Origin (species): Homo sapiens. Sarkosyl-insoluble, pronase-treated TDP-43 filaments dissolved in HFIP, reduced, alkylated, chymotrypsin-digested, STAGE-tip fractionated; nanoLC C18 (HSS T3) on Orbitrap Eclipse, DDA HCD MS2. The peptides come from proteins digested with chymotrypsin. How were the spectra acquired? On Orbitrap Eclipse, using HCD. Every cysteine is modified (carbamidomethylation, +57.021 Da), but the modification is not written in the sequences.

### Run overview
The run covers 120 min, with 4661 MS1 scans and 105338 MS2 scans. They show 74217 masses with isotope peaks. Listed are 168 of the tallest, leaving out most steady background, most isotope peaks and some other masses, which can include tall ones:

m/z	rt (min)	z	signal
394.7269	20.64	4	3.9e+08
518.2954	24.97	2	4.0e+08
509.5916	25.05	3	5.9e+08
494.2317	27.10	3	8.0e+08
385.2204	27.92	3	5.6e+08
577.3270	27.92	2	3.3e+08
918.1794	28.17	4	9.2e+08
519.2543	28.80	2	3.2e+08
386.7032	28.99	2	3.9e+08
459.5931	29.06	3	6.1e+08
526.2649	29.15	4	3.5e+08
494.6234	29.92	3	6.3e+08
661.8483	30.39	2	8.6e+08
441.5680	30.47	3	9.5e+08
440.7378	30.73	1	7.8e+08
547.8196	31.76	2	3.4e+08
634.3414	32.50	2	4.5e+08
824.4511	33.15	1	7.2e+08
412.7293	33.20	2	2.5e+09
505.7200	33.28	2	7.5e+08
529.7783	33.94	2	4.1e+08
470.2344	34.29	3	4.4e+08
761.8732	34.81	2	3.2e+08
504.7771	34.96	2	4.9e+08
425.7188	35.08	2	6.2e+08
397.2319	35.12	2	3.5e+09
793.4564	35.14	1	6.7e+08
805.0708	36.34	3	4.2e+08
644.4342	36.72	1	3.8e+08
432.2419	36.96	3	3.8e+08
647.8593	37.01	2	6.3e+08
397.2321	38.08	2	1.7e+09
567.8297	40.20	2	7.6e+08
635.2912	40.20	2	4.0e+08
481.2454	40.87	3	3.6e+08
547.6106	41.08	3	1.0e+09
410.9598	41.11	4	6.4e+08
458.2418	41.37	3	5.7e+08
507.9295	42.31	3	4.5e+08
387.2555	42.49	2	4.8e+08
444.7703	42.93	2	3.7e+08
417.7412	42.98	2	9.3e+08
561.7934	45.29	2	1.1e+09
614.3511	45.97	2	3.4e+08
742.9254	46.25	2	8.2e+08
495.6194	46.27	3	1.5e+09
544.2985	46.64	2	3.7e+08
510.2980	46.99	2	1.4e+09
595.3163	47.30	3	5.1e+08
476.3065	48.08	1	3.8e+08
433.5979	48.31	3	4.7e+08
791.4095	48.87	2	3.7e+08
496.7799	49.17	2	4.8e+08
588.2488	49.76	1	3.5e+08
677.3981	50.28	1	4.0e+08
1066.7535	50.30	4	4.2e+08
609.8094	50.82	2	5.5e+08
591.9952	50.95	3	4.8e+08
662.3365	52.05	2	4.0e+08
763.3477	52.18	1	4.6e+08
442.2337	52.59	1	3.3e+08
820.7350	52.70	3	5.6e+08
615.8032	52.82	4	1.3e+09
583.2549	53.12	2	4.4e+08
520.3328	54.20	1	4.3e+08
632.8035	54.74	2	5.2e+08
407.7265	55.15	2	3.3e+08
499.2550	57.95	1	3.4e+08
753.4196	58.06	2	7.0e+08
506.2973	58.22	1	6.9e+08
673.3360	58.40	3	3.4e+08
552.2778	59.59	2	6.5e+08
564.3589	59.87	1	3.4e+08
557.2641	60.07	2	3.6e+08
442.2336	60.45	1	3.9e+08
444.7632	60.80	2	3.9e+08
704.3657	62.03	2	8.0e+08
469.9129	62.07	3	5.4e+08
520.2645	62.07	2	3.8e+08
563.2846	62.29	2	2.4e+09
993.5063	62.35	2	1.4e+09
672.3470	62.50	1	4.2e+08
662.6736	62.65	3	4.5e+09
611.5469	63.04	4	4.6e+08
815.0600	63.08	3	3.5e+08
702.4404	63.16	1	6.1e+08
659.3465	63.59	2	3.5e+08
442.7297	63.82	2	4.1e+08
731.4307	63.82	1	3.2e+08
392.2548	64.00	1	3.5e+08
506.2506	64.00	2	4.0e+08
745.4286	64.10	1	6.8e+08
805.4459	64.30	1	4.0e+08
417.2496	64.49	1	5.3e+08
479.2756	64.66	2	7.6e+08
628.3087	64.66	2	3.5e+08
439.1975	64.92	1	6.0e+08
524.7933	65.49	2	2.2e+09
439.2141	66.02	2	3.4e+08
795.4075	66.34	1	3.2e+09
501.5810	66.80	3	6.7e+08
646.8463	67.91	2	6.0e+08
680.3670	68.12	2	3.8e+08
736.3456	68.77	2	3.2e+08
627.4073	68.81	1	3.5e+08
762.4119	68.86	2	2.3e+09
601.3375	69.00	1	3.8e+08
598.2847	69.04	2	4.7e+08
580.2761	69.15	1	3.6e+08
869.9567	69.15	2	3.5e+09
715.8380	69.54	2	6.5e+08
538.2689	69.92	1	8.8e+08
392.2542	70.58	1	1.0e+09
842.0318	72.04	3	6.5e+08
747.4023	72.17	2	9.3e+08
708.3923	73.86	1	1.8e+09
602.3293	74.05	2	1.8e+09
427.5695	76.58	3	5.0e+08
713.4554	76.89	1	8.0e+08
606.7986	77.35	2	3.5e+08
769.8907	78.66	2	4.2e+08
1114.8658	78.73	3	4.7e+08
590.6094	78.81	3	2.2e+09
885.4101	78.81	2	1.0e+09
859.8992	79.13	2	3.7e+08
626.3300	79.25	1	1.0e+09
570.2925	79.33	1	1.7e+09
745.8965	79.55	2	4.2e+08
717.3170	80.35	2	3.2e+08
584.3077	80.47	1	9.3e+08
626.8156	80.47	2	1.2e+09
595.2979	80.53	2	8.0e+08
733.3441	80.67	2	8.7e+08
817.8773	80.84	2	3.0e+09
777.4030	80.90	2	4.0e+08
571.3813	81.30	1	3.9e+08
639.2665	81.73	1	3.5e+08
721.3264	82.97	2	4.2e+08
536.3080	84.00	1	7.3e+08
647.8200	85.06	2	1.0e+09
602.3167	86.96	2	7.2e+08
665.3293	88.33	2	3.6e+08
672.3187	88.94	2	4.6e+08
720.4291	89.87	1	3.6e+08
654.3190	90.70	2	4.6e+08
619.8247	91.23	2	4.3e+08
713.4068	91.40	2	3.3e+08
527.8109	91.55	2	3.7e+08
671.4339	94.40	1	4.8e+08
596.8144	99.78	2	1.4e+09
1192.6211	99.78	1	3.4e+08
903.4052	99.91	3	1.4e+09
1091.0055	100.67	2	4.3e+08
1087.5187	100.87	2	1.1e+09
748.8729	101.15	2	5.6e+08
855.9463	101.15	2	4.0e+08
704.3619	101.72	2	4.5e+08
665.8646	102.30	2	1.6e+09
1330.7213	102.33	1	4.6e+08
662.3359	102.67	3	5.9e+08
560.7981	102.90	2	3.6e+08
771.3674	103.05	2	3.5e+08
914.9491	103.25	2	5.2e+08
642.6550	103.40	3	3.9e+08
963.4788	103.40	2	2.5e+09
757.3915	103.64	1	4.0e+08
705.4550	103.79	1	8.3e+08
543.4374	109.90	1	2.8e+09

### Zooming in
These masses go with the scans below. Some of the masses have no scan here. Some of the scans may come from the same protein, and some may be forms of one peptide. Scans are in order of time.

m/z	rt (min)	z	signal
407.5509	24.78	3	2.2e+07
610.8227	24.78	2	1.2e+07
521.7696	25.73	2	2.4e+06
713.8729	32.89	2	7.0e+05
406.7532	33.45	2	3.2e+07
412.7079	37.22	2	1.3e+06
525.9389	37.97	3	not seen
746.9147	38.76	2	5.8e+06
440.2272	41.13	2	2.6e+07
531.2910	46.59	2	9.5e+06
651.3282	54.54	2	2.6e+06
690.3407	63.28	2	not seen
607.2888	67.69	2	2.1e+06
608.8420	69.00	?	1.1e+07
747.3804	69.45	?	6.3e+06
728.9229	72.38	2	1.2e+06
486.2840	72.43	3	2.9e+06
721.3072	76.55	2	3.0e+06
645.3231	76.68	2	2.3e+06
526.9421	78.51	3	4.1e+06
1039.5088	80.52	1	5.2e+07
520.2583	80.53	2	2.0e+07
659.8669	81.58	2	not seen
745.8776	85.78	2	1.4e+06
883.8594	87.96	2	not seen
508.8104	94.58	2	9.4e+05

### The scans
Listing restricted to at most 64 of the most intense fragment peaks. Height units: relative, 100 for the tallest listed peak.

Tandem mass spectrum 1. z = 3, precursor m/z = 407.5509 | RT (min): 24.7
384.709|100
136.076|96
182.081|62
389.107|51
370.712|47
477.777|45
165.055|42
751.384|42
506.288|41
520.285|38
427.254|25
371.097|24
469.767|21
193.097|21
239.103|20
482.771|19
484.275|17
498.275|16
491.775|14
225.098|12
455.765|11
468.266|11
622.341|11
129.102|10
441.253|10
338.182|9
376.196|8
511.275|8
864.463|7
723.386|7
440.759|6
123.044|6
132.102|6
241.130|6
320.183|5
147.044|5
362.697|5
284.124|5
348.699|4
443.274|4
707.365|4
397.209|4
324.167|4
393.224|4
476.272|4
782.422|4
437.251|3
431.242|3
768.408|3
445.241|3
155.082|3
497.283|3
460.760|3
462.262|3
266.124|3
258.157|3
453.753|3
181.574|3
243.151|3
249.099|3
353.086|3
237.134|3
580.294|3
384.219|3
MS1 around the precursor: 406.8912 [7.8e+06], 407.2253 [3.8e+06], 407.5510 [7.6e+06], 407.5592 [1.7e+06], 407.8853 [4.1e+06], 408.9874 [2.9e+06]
Peak annotations: 182.081 = y1 +Y, 239.103 = y2 +G, 258.157 = b2 +TR, 243.151 = b4++ +AR, 768.408 = b7 +PGE, 384.709 = b7++, 441.253 = b8++ +I, 491.775 = b9++ +T, 520.285 = b10++ +G, 241.130 = b2-NH3, 468.266 = b4-NH3, 622.341 = b6-NH3, 751.384 = b7-NH3, 376.196 = b7-NH3++, 864.463 = b8-NH3, 482.771 = b9-H2O++, 155.082 = int(PG), 284.124 = int(PGE), 397.209 = int(PGEI), 136.076 = Imm-Y
Assignment: TRARPGEITGY
Assignment confidence: secure
Other candidates: none in contention
Protein: Myeloid-associated differentiation marker (MYADM, Q96S97)

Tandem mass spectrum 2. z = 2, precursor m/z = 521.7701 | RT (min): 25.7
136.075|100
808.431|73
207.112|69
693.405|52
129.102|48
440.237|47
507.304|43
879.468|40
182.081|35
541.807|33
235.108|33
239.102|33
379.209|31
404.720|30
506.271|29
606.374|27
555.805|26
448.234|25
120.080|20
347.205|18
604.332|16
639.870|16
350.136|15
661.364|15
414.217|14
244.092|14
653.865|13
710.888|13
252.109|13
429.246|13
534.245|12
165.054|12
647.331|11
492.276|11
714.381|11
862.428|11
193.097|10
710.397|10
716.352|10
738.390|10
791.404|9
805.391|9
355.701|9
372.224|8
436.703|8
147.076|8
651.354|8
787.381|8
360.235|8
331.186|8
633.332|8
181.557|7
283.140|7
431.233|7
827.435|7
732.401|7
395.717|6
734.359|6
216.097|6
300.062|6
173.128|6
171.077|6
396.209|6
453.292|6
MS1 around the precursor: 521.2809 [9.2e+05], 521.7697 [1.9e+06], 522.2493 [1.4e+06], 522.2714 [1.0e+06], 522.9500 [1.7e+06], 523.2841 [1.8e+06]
Peak annotations: 379.209 = y3 +GRF, 507.304 = y4 +K, 606.374 = y5 +V, 693.405 = y6 +S, 347.205 = y6++, 808.431 = y7 +D, 404.720 = y7++, 879.468 = y8 +A, 440.237 = y8++, 235.108 = b2 +YA, 350.136 = b3 +D, 791.404 = y7-NH3, 395.717 = y7-H2O++, 396.209 = y7-NH3++, 431.233 = y8-H2O++, 207.112 = a2, 372.224 = int(SVKG), 120.080 = Imm-F, 136.075 = Imm-Y
Assignment: YADSVKGRF
Assignment confidence: secure
Other candidates: none in contention
Protein: Immunoglobulin alpha-2 heavy chain (P0DOX2) (or a close relative)

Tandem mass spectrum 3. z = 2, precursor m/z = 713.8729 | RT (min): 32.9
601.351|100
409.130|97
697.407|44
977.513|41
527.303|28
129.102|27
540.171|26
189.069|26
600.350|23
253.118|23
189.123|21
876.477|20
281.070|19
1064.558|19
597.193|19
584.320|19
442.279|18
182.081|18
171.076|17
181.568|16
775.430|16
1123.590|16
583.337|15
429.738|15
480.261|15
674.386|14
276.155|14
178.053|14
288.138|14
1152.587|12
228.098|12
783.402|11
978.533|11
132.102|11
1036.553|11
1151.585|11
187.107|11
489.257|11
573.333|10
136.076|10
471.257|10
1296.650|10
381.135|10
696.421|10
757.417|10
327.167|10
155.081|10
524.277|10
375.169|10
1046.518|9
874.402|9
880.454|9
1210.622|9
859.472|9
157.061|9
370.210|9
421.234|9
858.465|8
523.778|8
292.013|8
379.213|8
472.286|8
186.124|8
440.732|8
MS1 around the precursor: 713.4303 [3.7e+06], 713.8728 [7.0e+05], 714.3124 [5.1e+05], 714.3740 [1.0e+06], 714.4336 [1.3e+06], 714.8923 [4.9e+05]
Peak annotations: 132.102 = y1 +L, 189.123 = y2 +G, 276.155 = y3 +S, 472.286 = b4, 573.333 = b5 +T, 674.386 = b6 +T, 775.430 = b7 +T, 876.477 = b8 +T, 977.513 = b9 +T, 1064.558 = b10 +S, 1151.585 = b11 +S, 757.417 = b7-H2O, 379.213 = b7-H2O++, 858.465 = b8-H2O, 429.738 = b8-H2O++, 480.261 = b9-H2O++, 523.778 = b10-H2O++, 1123.590 = a11, 524.277 = b10-H2O++ iso1, 859.472 = b8-H2O iso1, 1152.587 = b11 iso1
Assignment: RTTITTTTTSSSGL
Assignment confidence: secure
Other candidates: none in contention
Protein: Myeloid-associated differentiation marker (MYADM, Q96S97)

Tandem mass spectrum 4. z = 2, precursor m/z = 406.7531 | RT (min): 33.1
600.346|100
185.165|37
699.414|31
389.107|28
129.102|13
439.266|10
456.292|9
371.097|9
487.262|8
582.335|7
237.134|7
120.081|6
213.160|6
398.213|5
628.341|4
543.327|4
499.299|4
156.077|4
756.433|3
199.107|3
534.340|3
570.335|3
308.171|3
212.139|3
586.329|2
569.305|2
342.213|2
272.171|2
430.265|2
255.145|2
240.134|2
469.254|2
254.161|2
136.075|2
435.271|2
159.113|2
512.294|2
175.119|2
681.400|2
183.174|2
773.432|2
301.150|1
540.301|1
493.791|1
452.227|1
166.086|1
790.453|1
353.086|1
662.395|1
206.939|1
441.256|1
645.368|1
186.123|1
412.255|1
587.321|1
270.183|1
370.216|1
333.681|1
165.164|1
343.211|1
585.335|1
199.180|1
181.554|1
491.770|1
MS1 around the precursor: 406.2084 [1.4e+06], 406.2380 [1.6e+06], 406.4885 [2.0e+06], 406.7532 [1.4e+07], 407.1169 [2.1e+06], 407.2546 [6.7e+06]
Peak annotations: 456.292 = y4, 543.327 = y5 +S, 272.171 = y5++, 600.346 = y6 +G, 699.414 = y7 +V, 213.160 = b2 +IV, 270.183 = b3 +G, 681.400 = b7, 342.213 = y3-NH3, 439.266 = y4-NH3, 582.335 = y6-H2O, 185.165 = a2, 254.161 = int(PR), 398.213 = int(GSPR)
Assignment: IVGSPRAL
Assignment confidence: secure
Other candidates: none in contention
Protein: Myeloid-associated differentiation marker (MYADM, Q96S97)

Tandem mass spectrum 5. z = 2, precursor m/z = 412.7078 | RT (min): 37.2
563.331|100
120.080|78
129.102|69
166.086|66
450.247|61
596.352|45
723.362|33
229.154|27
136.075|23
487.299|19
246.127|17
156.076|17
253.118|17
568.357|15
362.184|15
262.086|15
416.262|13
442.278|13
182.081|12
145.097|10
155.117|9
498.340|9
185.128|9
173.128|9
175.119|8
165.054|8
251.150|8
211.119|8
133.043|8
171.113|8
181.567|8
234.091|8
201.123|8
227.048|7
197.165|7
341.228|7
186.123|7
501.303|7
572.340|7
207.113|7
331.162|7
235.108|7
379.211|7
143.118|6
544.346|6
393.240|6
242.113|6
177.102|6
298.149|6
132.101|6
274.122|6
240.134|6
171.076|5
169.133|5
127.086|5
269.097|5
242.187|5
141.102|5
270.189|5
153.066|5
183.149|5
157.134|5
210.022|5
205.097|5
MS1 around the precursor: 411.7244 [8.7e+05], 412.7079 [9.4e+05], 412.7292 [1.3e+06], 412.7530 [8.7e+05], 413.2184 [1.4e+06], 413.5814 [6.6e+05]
Peak annotations: 166.086 = y1 +F, 379.211 = y3 +RG, 450.247 = y4 +A, 563.331 = y5 +L, 723.362 = y6 +C, 362.184 = y6++, 262.086 = b2 +TC, 205.097 = y2-H2O, 234.091 = a2, 341.228 = int(LAR), 120.080 = Imm-F, 133.043 = Imm-C(cam)
Assignment: TCLARGF
Assignment confidence: secure
Other candidates: none in contention
Protein: Immunoglobulin alpha-2 heavy chain (P0DOX2) (or a close relative)

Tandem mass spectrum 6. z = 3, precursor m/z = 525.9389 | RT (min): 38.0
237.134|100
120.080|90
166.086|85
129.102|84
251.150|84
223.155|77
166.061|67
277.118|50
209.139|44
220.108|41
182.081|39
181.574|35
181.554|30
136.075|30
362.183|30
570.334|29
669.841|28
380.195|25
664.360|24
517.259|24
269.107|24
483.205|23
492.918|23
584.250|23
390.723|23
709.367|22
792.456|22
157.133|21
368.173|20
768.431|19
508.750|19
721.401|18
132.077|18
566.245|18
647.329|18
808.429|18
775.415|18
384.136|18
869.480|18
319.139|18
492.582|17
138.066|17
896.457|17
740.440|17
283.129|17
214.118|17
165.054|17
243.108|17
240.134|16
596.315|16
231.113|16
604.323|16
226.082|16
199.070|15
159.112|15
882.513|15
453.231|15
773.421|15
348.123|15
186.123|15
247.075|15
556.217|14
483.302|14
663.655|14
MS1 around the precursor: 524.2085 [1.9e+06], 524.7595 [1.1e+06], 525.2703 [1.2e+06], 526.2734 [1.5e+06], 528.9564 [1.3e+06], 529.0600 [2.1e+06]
Peak annotations: 166.086 = y1 +F, 664.360 = y5, 792.456 = y6 +K, 604.323 = y10++, 669.841 = y11++ +M, 492.582 = y12+++ +H, 237.134 = b2 +VH, 368.173 = b3 +M, 483.205 = b4 +D, 584.250 = b5 +T, 277.118 = y2-H2O, 647.329 = y5-NH3, 566.245 = b5-H2O, 319.139 = b6-H2O++, 209.139 = a2, 348.123 = int(MDT), 384.136 = int(HMD), 120.080 = Imm-F, 492.918 = y12+++ iso1
Assignment: VHMDTAQKKLQEF selected as M+1
Assignment confidence: secure
Other candidates: none in contention
Protein: Calcium/calmodulin-dependent protein kinase type IV (CAMK4, Q16566)

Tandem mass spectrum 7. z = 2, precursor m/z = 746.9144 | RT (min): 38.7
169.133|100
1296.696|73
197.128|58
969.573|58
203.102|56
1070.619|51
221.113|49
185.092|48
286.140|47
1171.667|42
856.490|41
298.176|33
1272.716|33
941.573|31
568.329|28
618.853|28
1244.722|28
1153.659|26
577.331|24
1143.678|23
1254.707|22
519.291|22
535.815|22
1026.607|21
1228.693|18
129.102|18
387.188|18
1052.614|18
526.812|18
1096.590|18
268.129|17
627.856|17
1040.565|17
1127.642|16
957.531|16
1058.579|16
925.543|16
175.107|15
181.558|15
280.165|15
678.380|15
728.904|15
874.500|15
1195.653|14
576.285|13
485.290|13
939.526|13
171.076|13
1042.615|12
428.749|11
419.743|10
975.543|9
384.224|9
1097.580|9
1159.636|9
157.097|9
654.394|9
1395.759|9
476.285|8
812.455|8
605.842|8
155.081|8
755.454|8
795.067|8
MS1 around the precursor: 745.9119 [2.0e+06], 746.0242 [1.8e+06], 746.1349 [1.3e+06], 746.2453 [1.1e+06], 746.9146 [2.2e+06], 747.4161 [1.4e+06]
Peak annotations: 221.113 = y2 +TT, 1096.590 = y10, 1195.653 = y11 +V, 1296.696 = y12 +T, 1395.759 = y13 +V, 197.128 = b2 +PV, 298.176 = b3 +T, 654.394 = b6 +VTR, 856.490 = b8 +TT, 428.749 = b8++, 969.573 = b9 +I, 485.290 = b9++, 1070.619 = b10 +T, 535.815 = b10++, 1171.667 = b11 +T, 1272.716 = b12 +T, 203.102 = y2-H2O, 280.165 = b3-H2O, 419.743 = b8-H2O++, 476.285 = b9-H2O++, 1052.614 = b10-H2O, 526.812 = b10-H2O++, 1153.659 = b11-H2O, 577.331 = b11-H2O++, 1254.707 = b12-H2O, 627.856 = b12-H2O++, 678.380 = b13-H2O++, 169.133 = a2, 941.573 = a9, 1143.678 = a11, 1244.722 = a12
Assignment: PVTVTRTTITTTTT
Assignment confidence: secure
Other candidates: none in contention
Protein: Myeloid-associated differentiation marker (MYADM, Q96S97)

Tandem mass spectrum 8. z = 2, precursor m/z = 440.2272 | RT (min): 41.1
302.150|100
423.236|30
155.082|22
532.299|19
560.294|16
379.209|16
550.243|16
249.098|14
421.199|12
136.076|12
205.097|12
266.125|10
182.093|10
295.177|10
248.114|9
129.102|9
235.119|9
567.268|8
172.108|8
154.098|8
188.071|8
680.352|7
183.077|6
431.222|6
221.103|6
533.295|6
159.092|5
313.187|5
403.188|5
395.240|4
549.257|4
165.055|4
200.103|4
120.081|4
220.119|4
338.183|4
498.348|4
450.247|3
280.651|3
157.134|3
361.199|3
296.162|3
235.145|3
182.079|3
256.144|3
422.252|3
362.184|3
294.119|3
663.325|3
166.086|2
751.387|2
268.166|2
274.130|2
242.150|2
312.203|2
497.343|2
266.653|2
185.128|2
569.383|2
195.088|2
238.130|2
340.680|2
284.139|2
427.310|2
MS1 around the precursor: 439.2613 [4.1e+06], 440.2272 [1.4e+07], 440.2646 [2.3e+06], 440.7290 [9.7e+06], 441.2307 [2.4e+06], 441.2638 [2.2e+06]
Peak annotations: 205.097 = y1 +W, 302.150 = y2 +P, 567.268 = y4 +QH, 284.139 = y4++, 680.352 = y5 +L, 340.680 = y5++, 751.387 = y6 +A, 200.103 = b2 +QA, 313.187 = b3 +L, 338.183 = b6++ +QHP, 421.199 = y3-H2O, 549.257 = y4-H2O, 550.243 = y4-NH3, 663.325 = y5-NH3, 182.093 = b2-H2O, 183.077 = b2-NH3, 295.177 = b3-H2O, 296.162 = b3-NH3, 423.236 = b4-H2O, 560.294 = b5-H2O, 280.651 = b5-H2O++, 172.108 = a2, 431.222 = precursor-H2O++, 157.134 = int(AL-CO), 185.128 = int(AL), 235.119 = int(HP), 238.130 = int(QH-CO), 242.150 = int(LQ), 266.125 = int(QH), 379.209 = int(LQH), 450.247 = int(ALQH), 159.092 = Imm-W
Assignment: QALQHPW
Assignment confidence: secure
Other candidates: none in contention
Protein: Calcium/calmodulin-dependent protein kinase type IV (CAMK4, Q16566) (or a close relative)

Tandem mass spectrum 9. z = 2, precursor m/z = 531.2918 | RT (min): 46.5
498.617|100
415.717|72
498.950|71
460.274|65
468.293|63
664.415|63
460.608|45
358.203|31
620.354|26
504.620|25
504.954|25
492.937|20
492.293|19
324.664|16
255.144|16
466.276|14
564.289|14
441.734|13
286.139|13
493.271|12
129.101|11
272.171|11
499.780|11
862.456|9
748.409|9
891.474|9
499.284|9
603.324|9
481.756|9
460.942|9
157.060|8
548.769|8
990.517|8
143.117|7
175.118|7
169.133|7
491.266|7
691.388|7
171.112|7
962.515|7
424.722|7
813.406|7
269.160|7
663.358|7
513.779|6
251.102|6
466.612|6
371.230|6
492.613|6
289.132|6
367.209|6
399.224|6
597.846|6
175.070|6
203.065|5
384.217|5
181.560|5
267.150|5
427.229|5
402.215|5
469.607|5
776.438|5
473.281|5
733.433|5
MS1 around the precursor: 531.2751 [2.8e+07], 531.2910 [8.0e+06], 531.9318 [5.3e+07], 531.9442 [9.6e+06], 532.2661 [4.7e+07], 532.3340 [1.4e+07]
Peak annotations: 269.160 = y2 +HL, 427.229 = y4 +SA, 564.289 = y5 +H, 663.358 = y6 +V, 776.438 = y7 +L, 891.474 = y8 +D, 962.515 = y9 +A, 481.756 = y9++, 171.112 = b2 +VA, 286.139 = b3 +D, 399.224 = b4 +L, 143.117 = a2, 371.230 = a4
Assignment: VADLVHSAHL
Assignment confidence: probable
Other candidates: none in contention
Protein: Myeloid-associated differentiation marker (MYADM, Q96S97)
Looks chimeric with: SDCKIQNGAQGIRF (3+, m/z 531.93): 203.065 = b2, 492.293 = y4, 620.354 = y5, 691.388 = y6, 748.409 = y7, 862.456 = y8, 990.517 = y9

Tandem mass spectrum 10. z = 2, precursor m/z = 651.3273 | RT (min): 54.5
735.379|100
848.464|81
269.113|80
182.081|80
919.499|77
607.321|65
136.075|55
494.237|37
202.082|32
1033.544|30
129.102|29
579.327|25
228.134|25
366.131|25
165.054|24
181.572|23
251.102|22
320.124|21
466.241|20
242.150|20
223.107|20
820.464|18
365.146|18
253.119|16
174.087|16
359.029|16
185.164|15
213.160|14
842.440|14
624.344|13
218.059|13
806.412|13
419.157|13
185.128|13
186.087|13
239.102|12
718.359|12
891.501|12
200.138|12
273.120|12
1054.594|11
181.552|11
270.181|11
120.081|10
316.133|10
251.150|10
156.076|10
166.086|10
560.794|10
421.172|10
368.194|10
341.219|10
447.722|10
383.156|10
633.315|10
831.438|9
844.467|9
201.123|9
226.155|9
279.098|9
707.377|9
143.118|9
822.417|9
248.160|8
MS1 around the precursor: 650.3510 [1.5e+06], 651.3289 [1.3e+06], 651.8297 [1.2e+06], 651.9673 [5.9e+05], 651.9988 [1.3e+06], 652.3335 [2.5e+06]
Peak annotations: 182.081 = y1 +Y, 269.113 = y2 +S, 383.156 = y3 +N, 228.134 = b3 +GAV, 494.237 = b5 +EH, 607.321 = b6 +L, 735.379 = b7 +Q, 368.194 = b7++, 848.464 = b8 +L, 919.499 = b9 +A, 1033.544 = b10 +N, 560.794 = b11++ +S, 251.102 = y2-H2O, 365.146 = y3-H2O, 366.131 = y3-NH3, 718.359 = b7-NH3, 831.438 = b8-NH3, 200.138 = a3, 466.241 = a5, 579.327 = a6, 820.464 = a8, 891.501 = a9, 174.087 = int(NS-CO), 185.128 = int(LA), 186.087 = int(AN), 202.082 = int(NS), 242.150 = int(LQ), 251.150 = int(HL), 273.120 = int(ANS), 136.075 = Imm-Y
Assignment: GAVEHLQLANSY
Assignment confidence: secure
Other candidates: none in contention
Protein: Lipase maturation factor 2 (LMF2, Q9BU23)

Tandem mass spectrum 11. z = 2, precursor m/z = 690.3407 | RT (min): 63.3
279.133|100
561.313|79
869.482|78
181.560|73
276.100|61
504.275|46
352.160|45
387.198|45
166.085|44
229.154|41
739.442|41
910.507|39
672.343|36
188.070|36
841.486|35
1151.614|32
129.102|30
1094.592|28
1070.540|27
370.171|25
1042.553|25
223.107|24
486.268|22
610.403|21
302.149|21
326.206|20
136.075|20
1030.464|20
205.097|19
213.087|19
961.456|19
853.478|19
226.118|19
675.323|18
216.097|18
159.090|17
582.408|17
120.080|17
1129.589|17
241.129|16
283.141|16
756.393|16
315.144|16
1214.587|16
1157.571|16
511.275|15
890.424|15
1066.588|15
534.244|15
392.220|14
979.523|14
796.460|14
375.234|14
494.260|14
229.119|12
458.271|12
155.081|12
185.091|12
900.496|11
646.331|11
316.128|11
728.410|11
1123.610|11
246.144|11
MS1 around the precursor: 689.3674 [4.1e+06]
Peak annotations: 166.085 = y1 +F, 223.107 = y2 +G, 610.403 = b5, 739.442 = b6 +E, 796.460 = b7 +G, 853.478 = b8 +G, 910.507 = b9 +G, 1070.540 = b10 +C, 1157.571 = b11 +S, 1214.587 = b12 +G, 205.097 = y2-H2O, 582.408 = a5, 120.080 = Imm-F
Assignment: LRLQVEGGGCSGF
Assignment confidence: secure
Other candidates: none in contention
Protein: Iron-sulfur cluster assembly 2 homolog, mitochondrial (ISCA2, Q86U28)

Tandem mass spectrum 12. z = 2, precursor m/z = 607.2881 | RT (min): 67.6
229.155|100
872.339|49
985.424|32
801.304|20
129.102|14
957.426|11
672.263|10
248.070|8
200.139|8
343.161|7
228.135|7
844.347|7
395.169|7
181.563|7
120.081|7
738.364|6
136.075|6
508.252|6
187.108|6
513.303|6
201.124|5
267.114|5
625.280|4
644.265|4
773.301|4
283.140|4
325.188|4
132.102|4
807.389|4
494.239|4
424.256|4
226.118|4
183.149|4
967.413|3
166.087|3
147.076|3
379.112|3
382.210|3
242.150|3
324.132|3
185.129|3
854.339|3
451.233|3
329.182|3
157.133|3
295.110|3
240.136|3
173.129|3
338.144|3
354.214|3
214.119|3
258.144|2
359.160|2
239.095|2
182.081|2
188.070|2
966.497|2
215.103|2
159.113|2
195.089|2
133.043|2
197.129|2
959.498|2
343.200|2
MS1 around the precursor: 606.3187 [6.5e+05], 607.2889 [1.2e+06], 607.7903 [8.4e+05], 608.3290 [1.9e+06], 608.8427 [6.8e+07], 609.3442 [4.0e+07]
Peak annotations: 132.102 = y1 +L, 229.155 = y2 +P, 248.070 = b2 +SC, 379.112 = b3 +M, 672.263 = b6 +VGH, 801.304 = b7 +E, 872.339 = b8 +A, 985.424 = b9 +L, 967.413 = b9-H2O, 644.265 = a6, 844.347 = a8, 957.426 = a9, 157.133 = int(AL-CO), 185.129 = int(AL), 195.089 = int(GH), 324.132 = int(GHE), 338.144 = int(HEA), 395.169 = int(GHEA), 451.233 = int(HEAL), 133.043 = Imm-C(cam)
Assignment: SCMVGHEALPL
Assignment confidence: secure
Other candidates: none in contention
Protein: Immunoglobulin alpha-2 heavy chain (P0DOX2) (or a close relative)

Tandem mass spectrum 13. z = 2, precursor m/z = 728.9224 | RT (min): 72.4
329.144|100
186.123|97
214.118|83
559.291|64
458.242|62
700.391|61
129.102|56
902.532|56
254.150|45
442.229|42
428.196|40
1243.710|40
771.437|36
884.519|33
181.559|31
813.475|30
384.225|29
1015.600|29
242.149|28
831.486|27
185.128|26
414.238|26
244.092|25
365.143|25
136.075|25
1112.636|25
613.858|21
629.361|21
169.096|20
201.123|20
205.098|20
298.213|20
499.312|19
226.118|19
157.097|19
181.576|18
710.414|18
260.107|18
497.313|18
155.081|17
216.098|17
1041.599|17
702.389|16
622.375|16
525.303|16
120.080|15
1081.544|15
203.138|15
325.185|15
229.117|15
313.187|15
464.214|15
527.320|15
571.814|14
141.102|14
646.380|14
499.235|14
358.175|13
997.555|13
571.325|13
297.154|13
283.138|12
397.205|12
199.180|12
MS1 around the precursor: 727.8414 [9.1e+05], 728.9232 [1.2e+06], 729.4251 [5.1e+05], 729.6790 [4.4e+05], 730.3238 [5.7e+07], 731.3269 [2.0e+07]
Peak annotations: 203.138 = y2 +AL, 646.380 = y6, 831.486 = y8 +GK, 902.532 = y9 +A, 1015.600 = y10 +L, 1243.710 = y12 +DL, 622.375 = y12++, 214.118 = b2 +NV, 329.144 = b3 +D, 442.229 = b4 +L, 571.325 = b11++, 185.128 = y2-H2O, 298.213 = y3-H2O, 629.361 = y6-NH3, 813.475 = y8-H2O, 884.519 = y9-H2O, 499.312 = y10-H2O++, 613.858 = y12-NH3++, 186.123 = a2, 242.149 = int(LAG)
Assignment: NVDLLAGKSKDIAL
Assignment confidence: secure
Other candidates: none in contention
Protein: Galectin-8 (LGALS8, O00214)

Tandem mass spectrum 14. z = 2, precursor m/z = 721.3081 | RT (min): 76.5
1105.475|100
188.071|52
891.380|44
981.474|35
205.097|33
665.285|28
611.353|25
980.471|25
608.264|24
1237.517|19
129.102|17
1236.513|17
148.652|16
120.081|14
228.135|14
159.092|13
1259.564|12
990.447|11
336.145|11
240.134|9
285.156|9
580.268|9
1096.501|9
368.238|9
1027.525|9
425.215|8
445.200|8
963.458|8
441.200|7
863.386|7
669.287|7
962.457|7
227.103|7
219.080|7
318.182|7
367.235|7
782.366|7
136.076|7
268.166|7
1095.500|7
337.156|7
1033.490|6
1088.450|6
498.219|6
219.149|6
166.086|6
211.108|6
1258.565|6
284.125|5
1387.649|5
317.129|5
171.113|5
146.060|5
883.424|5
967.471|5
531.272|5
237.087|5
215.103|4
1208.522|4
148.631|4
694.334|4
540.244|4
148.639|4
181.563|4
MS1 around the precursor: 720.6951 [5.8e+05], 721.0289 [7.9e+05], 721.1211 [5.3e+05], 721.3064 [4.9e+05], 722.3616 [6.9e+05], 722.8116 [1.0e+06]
Peak annotations: 205.097 = y1 +W, 445.200 = b4, 608.264 = b5 +Y, 665.285 = b6 +G, 891.380 = b8 +PE, 990.447 = b9 +V, 1105.475 = b10 +D, 1236.513 = b11 +M, 1088.450 = b10-NH3, 580.268 = a5, 863.386 = a8, 962.457 = a9, 1208.522 = a11, 284.125 = int(GPE), 441.200 = int(PEVD), 136.076 = Imm-Y, 159.092 = Imm-W, 963.458 = a9 iso1, 1237.517 = b11 iso1
Assignment: RGCAYGPEVDMW selected as M+1
Assignment confidence: secure
Other candidates: none in contention
Protein: Calcium/calmodulin-dependent protein kinase type IV (CAMK4, Q16566)

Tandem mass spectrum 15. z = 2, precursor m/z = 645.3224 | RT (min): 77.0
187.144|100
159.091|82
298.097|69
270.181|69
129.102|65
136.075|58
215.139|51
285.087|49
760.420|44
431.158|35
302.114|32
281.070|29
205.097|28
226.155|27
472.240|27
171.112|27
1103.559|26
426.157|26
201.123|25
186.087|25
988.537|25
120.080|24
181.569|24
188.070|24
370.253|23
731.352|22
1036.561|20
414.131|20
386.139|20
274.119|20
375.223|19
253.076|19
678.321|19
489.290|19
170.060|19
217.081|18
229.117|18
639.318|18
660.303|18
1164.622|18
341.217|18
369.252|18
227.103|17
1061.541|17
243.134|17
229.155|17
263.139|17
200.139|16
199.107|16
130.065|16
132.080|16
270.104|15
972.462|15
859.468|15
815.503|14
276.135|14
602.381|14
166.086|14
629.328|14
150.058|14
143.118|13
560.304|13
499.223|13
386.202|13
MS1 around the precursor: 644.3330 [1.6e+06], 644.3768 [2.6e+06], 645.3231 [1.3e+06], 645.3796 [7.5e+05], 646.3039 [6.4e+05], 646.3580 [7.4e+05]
Peak annotations: 375.223 = y3 +KDL, 560.304 = y5 +NA, 760.420 = y7 +SL, 988.537 = y9 +EV, 1103.559 = y10 +D, 302.114 = b2 +WD, 431.158 = b3 +E, 229.117 = y2-H2O, 274.119 = a2, 159.091 = Imm-W
Assignment: WDEVSLNAKDL
Assignment confidence: secure
Other candidates: none in contention
Protein: Calcium/calmodulin-dependent protein kinase type IV (CAMK4, Q16566)

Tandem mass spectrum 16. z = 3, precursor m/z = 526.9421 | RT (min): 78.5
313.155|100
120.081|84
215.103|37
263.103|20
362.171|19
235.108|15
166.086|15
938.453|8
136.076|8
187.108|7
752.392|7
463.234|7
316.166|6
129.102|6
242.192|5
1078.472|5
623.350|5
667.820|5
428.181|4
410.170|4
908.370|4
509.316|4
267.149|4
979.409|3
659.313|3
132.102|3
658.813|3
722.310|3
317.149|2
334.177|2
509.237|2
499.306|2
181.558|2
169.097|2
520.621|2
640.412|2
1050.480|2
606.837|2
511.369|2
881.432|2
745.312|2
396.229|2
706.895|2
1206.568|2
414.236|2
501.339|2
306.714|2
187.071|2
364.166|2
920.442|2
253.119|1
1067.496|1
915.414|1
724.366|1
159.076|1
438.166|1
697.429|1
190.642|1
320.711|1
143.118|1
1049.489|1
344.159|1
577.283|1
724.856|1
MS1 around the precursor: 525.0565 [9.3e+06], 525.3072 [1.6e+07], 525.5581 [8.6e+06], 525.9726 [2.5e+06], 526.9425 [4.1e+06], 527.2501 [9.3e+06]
Peak annotations: 132.102 = y1 +L, 501.339 = y4 +KQI, 722.310 = b6, 908.370 = b8 +AD, 979.409 = b9 +A, 1078.472 = b10 +V, 1206.568 = b11 +K, 667.820 = b12++ +Q, 724.366 = b13++ +I, 658.813 = b12-H2O++, 659.313 = b12-NH3++, 1050.480 = a10, 136.076 = Imm-Y
Assignment: YSERDAADAVKQIL
Assignment confidence: probable
Other candidates: none in contention
Protein: Calcium/calmodulin-dependent protein kinase type IV (CAMK4, Q16566)
Looks chimeric with: RKLLEGEETRLSF (3+, m/z 526.63): 166.086 = y1, 253.119 = y2, 511.369 = b4, 623.350 = y5, 640.412 = b5, 752.392 = y6, 881.432 = y7, 938.453 = y8, 1067.496 = y9

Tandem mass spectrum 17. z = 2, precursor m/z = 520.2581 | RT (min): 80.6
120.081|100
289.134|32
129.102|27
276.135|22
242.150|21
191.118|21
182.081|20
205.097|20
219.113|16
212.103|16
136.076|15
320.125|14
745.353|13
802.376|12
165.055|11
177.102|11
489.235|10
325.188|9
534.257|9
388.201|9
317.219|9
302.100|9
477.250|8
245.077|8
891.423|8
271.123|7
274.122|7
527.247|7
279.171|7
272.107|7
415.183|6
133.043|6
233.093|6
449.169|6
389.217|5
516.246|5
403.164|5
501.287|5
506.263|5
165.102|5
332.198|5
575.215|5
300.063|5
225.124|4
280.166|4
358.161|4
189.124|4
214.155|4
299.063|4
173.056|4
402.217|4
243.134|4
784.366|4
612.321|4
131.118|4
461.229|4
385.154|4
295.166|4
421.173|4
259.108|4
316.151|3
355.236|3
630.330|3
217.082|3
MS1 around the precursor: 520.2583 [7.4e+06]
Peak annotations: 182.081 = y1 +Y, 295.166 = y2 +L, 506.263 = y4 +PN, 219.113 = b2 +AF, 332.198 = b3 +I, 534.257 = b5 +SD, 745.353 = b7 +PN, 489.235 = y4-NH3, 516.246 = b5-H2O, 191.118 = a2, 316.151 = int(ISD), 325.188 = int(PNL), 120.081 = Imm-F, 136.076 = Imm-Y
Assignment: AFISDPNLY
Assignment confidence: secure
Other candidates: none in contention
Protein: Myeloid-associated differentiation marker (MYADM, Q96S97)

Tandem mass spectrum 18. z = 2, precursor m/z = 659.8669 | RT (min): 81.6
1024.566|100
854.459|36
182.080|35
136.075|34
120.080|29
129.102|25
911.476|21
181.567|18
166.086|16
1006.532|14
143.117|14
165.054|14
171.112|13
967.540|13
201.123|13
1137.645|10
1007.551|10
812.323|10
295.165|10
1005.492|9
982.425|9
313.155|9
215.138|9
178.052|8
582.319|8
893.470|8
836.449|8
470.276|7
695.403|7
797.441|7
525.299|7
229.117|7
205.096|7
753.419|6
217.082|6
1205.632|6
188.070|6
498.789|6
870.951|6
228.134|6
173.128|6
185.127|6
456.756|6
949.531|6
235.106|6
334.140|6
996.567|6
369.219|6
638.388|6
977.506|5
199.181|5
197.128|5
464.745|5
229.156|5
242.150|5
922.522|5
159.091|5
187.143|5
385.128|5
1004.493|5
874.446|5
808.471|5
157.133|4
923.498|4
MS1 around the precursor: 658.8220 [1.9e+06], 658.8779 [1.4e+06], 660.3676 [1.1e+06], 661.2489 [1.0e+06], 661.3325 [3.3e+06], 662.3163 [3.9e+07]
Peak annotations: 182.080 = y1 +Y, 295.165 = y2 +I, 922.522 = y8, 1205.632 = y11 +GPE, 171.112 = b2 +IG, 525.299 = b5 +PEK, 638.388 = b6 +I, 753.419 = b7 +D, 854.459 = b8 +T, 967.540 = b9 +L, 1024.566 = b10 +G, 1137.645 = b11 +I, 836.449 = b8-H2O, 949.531 = b9-H2O, 1007.551 = b10-NH3, 143.117 = a2, 996.567 = a10, 187.143 = int(TL-CO), 197.128 = int(TL-H2O), 201.123 = int(ID-CO), 215.138 = int(TL), 217.082 = int(DT), 229.117 = int(ID), 136.075 = Imm-Y
Assignment: IGPEKIDTLGIY
Assignment confidence: secure
Other candidates: none in contention
Protein: Galectin-8 (LGALS8, O00214)

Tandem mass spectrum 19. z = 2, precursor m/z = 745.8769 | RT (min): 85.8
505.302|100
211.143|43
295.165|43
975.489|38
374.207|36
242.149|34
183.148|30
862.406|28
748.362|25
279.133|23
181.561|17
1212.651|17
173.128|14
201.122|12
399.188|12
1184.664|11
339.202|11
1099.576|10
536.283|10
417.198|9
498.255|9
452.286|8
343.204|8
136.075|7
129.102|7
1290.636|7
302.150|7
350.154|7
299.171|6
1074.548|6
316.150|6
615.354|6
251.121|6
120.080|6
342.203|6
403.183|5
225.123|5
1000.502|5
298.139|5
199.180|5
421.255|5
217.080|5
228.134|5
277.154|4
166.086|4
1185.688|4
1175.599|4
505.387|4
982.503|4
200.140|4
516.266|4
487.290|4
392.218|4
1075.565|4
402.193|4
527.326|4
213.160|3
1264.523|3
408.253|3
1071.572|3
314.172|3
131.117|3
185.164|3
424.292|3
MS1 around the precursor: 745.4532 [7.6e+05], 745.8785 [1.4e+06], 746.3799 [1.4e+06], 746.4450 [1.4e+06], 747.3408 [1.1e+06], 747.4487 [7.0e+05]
Peak annotations: 166.086 = y1 +F, 421.255 = y3 +RV, 536.283 = y4 +D, 748.362 = y6 +PD, 862.406 = y7 +N, 975.489 = y8 +I, 1074.548 = y9 +V, 1175.599 = y10 +T, 1290.636 = y11 +D, 201.122 = b2 +SL, 316.150 = b3 +D, 417.198 = b4 +T, 516.266 = b5 +V, 298.139 = b3-H2O, 399.188 = b4-H2O, 498.255 = b5-H2O, 173.128 = a2, 120.080 = Imm-F
Assignment: SLDTVINPDDRVF
Assignment confidence: secure
Other candidates: none in contention
Protein: Iron-sulfur cluster assembly 2 homolog, mitochondrial (ISCA2, Q86U28)

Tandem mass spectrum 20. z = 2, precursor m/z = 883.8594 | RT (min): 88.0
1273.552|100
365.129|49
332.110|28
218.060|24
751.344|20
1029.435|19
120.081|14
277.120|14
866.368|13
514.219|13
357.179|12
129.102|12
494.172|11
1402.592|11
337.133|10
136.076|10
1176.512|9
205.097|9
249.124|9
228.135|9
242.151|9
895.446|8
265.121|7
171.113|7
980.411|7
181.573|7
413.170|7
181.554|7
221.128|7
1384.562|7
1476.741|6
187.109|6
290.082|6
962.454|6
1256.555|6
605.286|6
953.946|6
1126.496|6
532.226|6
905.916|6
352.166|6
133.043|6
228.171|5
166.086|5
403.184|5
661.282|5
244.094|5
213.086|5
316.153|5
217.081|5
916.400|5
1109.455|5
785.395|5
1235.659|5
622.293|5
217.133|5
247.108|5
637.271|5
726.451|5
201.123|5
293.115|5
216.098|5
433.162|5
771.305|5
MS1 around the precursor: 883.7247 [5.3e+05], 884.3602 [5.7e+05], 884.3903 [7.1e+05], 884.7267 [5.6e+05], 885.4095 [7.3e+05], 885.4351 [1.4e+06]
Peak annotations: 166.086 = y1 +F, 622.293 = y5, 751.344 = y6 +E, 866.368 = y7 +D, 1029.435 = y8 +Y, 1176.512 = y9 +F, 1273.552 = y10 +P, 637.271 = y10++, 1402.592 = y11 +E, 218.060 = b2 +CG, 365.129 = b3 +F, 494.172 = b4 +E, 277.120 = y2-NH3, 1384.562 = y11-H2O, 133.043 = a1, 337.133 = a3, 205.097 = int(GF), 216.098 = int(DQ-CO), 244.094 = int(DQ), 120.081 = Imm-F, 136.076 = Imm-Y
Assignment: CGFEPFYDERGDQF
Assignment confidence: secure
Other candidates: none in contention
Protein: Calcium/calmodulin-dependent protein kinase type IV (CAMK4, Q16566)

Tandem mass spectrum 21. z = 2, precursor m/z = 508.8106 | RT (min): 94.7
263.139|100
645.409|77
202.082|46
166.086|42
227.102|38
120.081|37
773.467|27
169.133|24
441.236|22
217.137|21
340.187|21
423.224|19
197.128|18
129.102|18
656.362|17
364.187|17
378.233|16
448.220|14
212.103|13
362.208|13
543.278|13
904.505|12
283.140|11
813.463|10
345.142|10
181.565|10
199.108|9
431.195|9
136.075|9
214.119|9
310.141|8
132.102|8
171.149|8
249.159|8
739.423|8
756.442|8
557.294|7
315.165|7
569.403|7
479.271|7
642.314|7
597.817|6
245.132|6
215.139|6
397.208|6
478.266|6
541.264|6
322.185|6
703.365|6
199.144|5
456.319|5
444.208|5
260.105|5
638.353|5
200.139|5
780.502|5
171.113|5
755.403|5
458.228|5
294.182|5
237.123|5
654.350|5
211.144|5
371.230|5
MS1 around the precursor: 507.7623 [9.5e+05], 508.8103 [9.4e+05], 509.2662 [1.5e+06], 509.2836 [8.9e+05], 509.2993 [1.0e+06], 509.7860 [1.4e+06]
Peak annotations: 166.086 = y1 +F, 237.123 = y2 +A, 448.220 = y4 +PN, 456.319 = b4, 569.403 = b5 +I, 780.502 = b7 +PN, 431.195 = y4-NH3, 120.081 = Imm-F
Assignment: LKITIPNAF
Assignment confidence: probable
Other candidates: none in contention
Protein: Segment polarity protein dishevelled homolog DVL-3 (DVL3, Q92997) (or a close relative)

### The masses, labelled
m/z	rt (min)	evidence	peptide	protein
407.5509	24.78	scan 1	TRARPGEITGY	MYADM
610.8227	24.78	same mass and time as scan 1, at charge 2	TRARPGEITGY	MYADM
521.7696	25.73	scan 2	YADSVKGRF	Immunoglobulin alpha-2 heavy chain (P0DOX2) (or a close relative)
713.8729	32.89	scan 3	RTTITTTTTSSSGL	MYADM
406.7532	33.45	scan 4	IVGSPRAL	MYADM
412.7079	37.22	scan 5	TCLARGF	Immunoglobulin alpha-2 heavy chain (P0DOX2) (or a close relative)
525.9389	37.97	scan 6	VHMDTAQKKLQEF selected as M+1	CAMK4
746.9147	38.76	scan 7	PVTVTRTTITTTTT	MYADM
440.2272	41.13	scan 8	QALQHPW	CAMK4 (or a close relative)
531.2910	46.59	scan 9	VADLVHSAHL	MYADM
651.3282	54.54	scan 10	GAVEHLQLANSY	LMF2
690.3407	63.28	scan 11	LRLQVEGGGCSGF	ISCA2
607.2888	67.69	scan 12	SCMVGHEALPL	Immunoglobulin alpha-2 heavy chain (P0DOX2) (or a close relative)
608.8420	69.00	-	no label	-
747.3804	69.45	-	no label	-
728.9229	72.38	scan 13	NVDLLAGKSKDIAL	LGALS8
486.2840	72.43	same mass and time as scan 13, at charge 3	NVDLLAGKSKDIAL	LGALS8
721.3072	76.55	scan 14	RGCAYGPEVDMW selected as M+1	CAMK4
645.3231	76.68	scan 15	WDEVSLNAKDL	CAMK4
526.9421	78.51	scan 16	YSERDAADAVKQIL	CAMK4
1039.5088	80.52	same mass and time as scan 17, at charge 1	AFISDPNLY	MYADM
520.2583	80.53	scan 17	AFISDPNLY	MYADM
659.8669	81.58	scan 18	IGPEKIDTLGIY	LGALS8
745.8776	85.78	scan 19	SLDTVINPDDRVF	ISCA2
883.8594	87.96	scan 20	CGFEPFYDERGDQF	CAMK4
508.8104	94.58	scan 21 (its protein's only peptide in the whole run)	LKITIPNAF	DVL3 (or a close relative) (rests on one peptide)

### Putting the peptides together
- Scans 1, 3, 4, 7, 9 and 17: 6 peptides of Myeloid-associated differentiation marker (MYADM, Q96S97). These scans cover residues 2-20, 25-32, 158-168, 189-197 and 308-317 of its 322 residues.
- Scans 2, 5 and 12: 3 peptides of Immunoglobulin alpha-2 heavy chain (P0DOX2). These scans cover residues 59-67, 351-357 and 414-424 of its 455 residues. Each could also come from a close relative.
- Scans 6, 8, 14, 15, 16 and 20: 6 peptides of Calcium/calmodulin-dependent protein kinase type IV (CAMK4, Q16566). These scans cover residues 136-149, 214-225, 236-249, 266-276, 293-299 and 308-320 of its 473 residues. 1 of the peptides could also come from a close relative.
- Scans 11 and 19: 2 peptides of Iron-sulfur cluster assembly 2 homolog, mitochondrial (ISCA2, Q86U28). These scans cover residues 70-82 and 87-99 of its 154 residues.
- Scans 13 and 18: 2 peptides of Galectin-8 (LGALS8, O00214). These scans cover residues 130-141 and 215-228 of its 317 residues.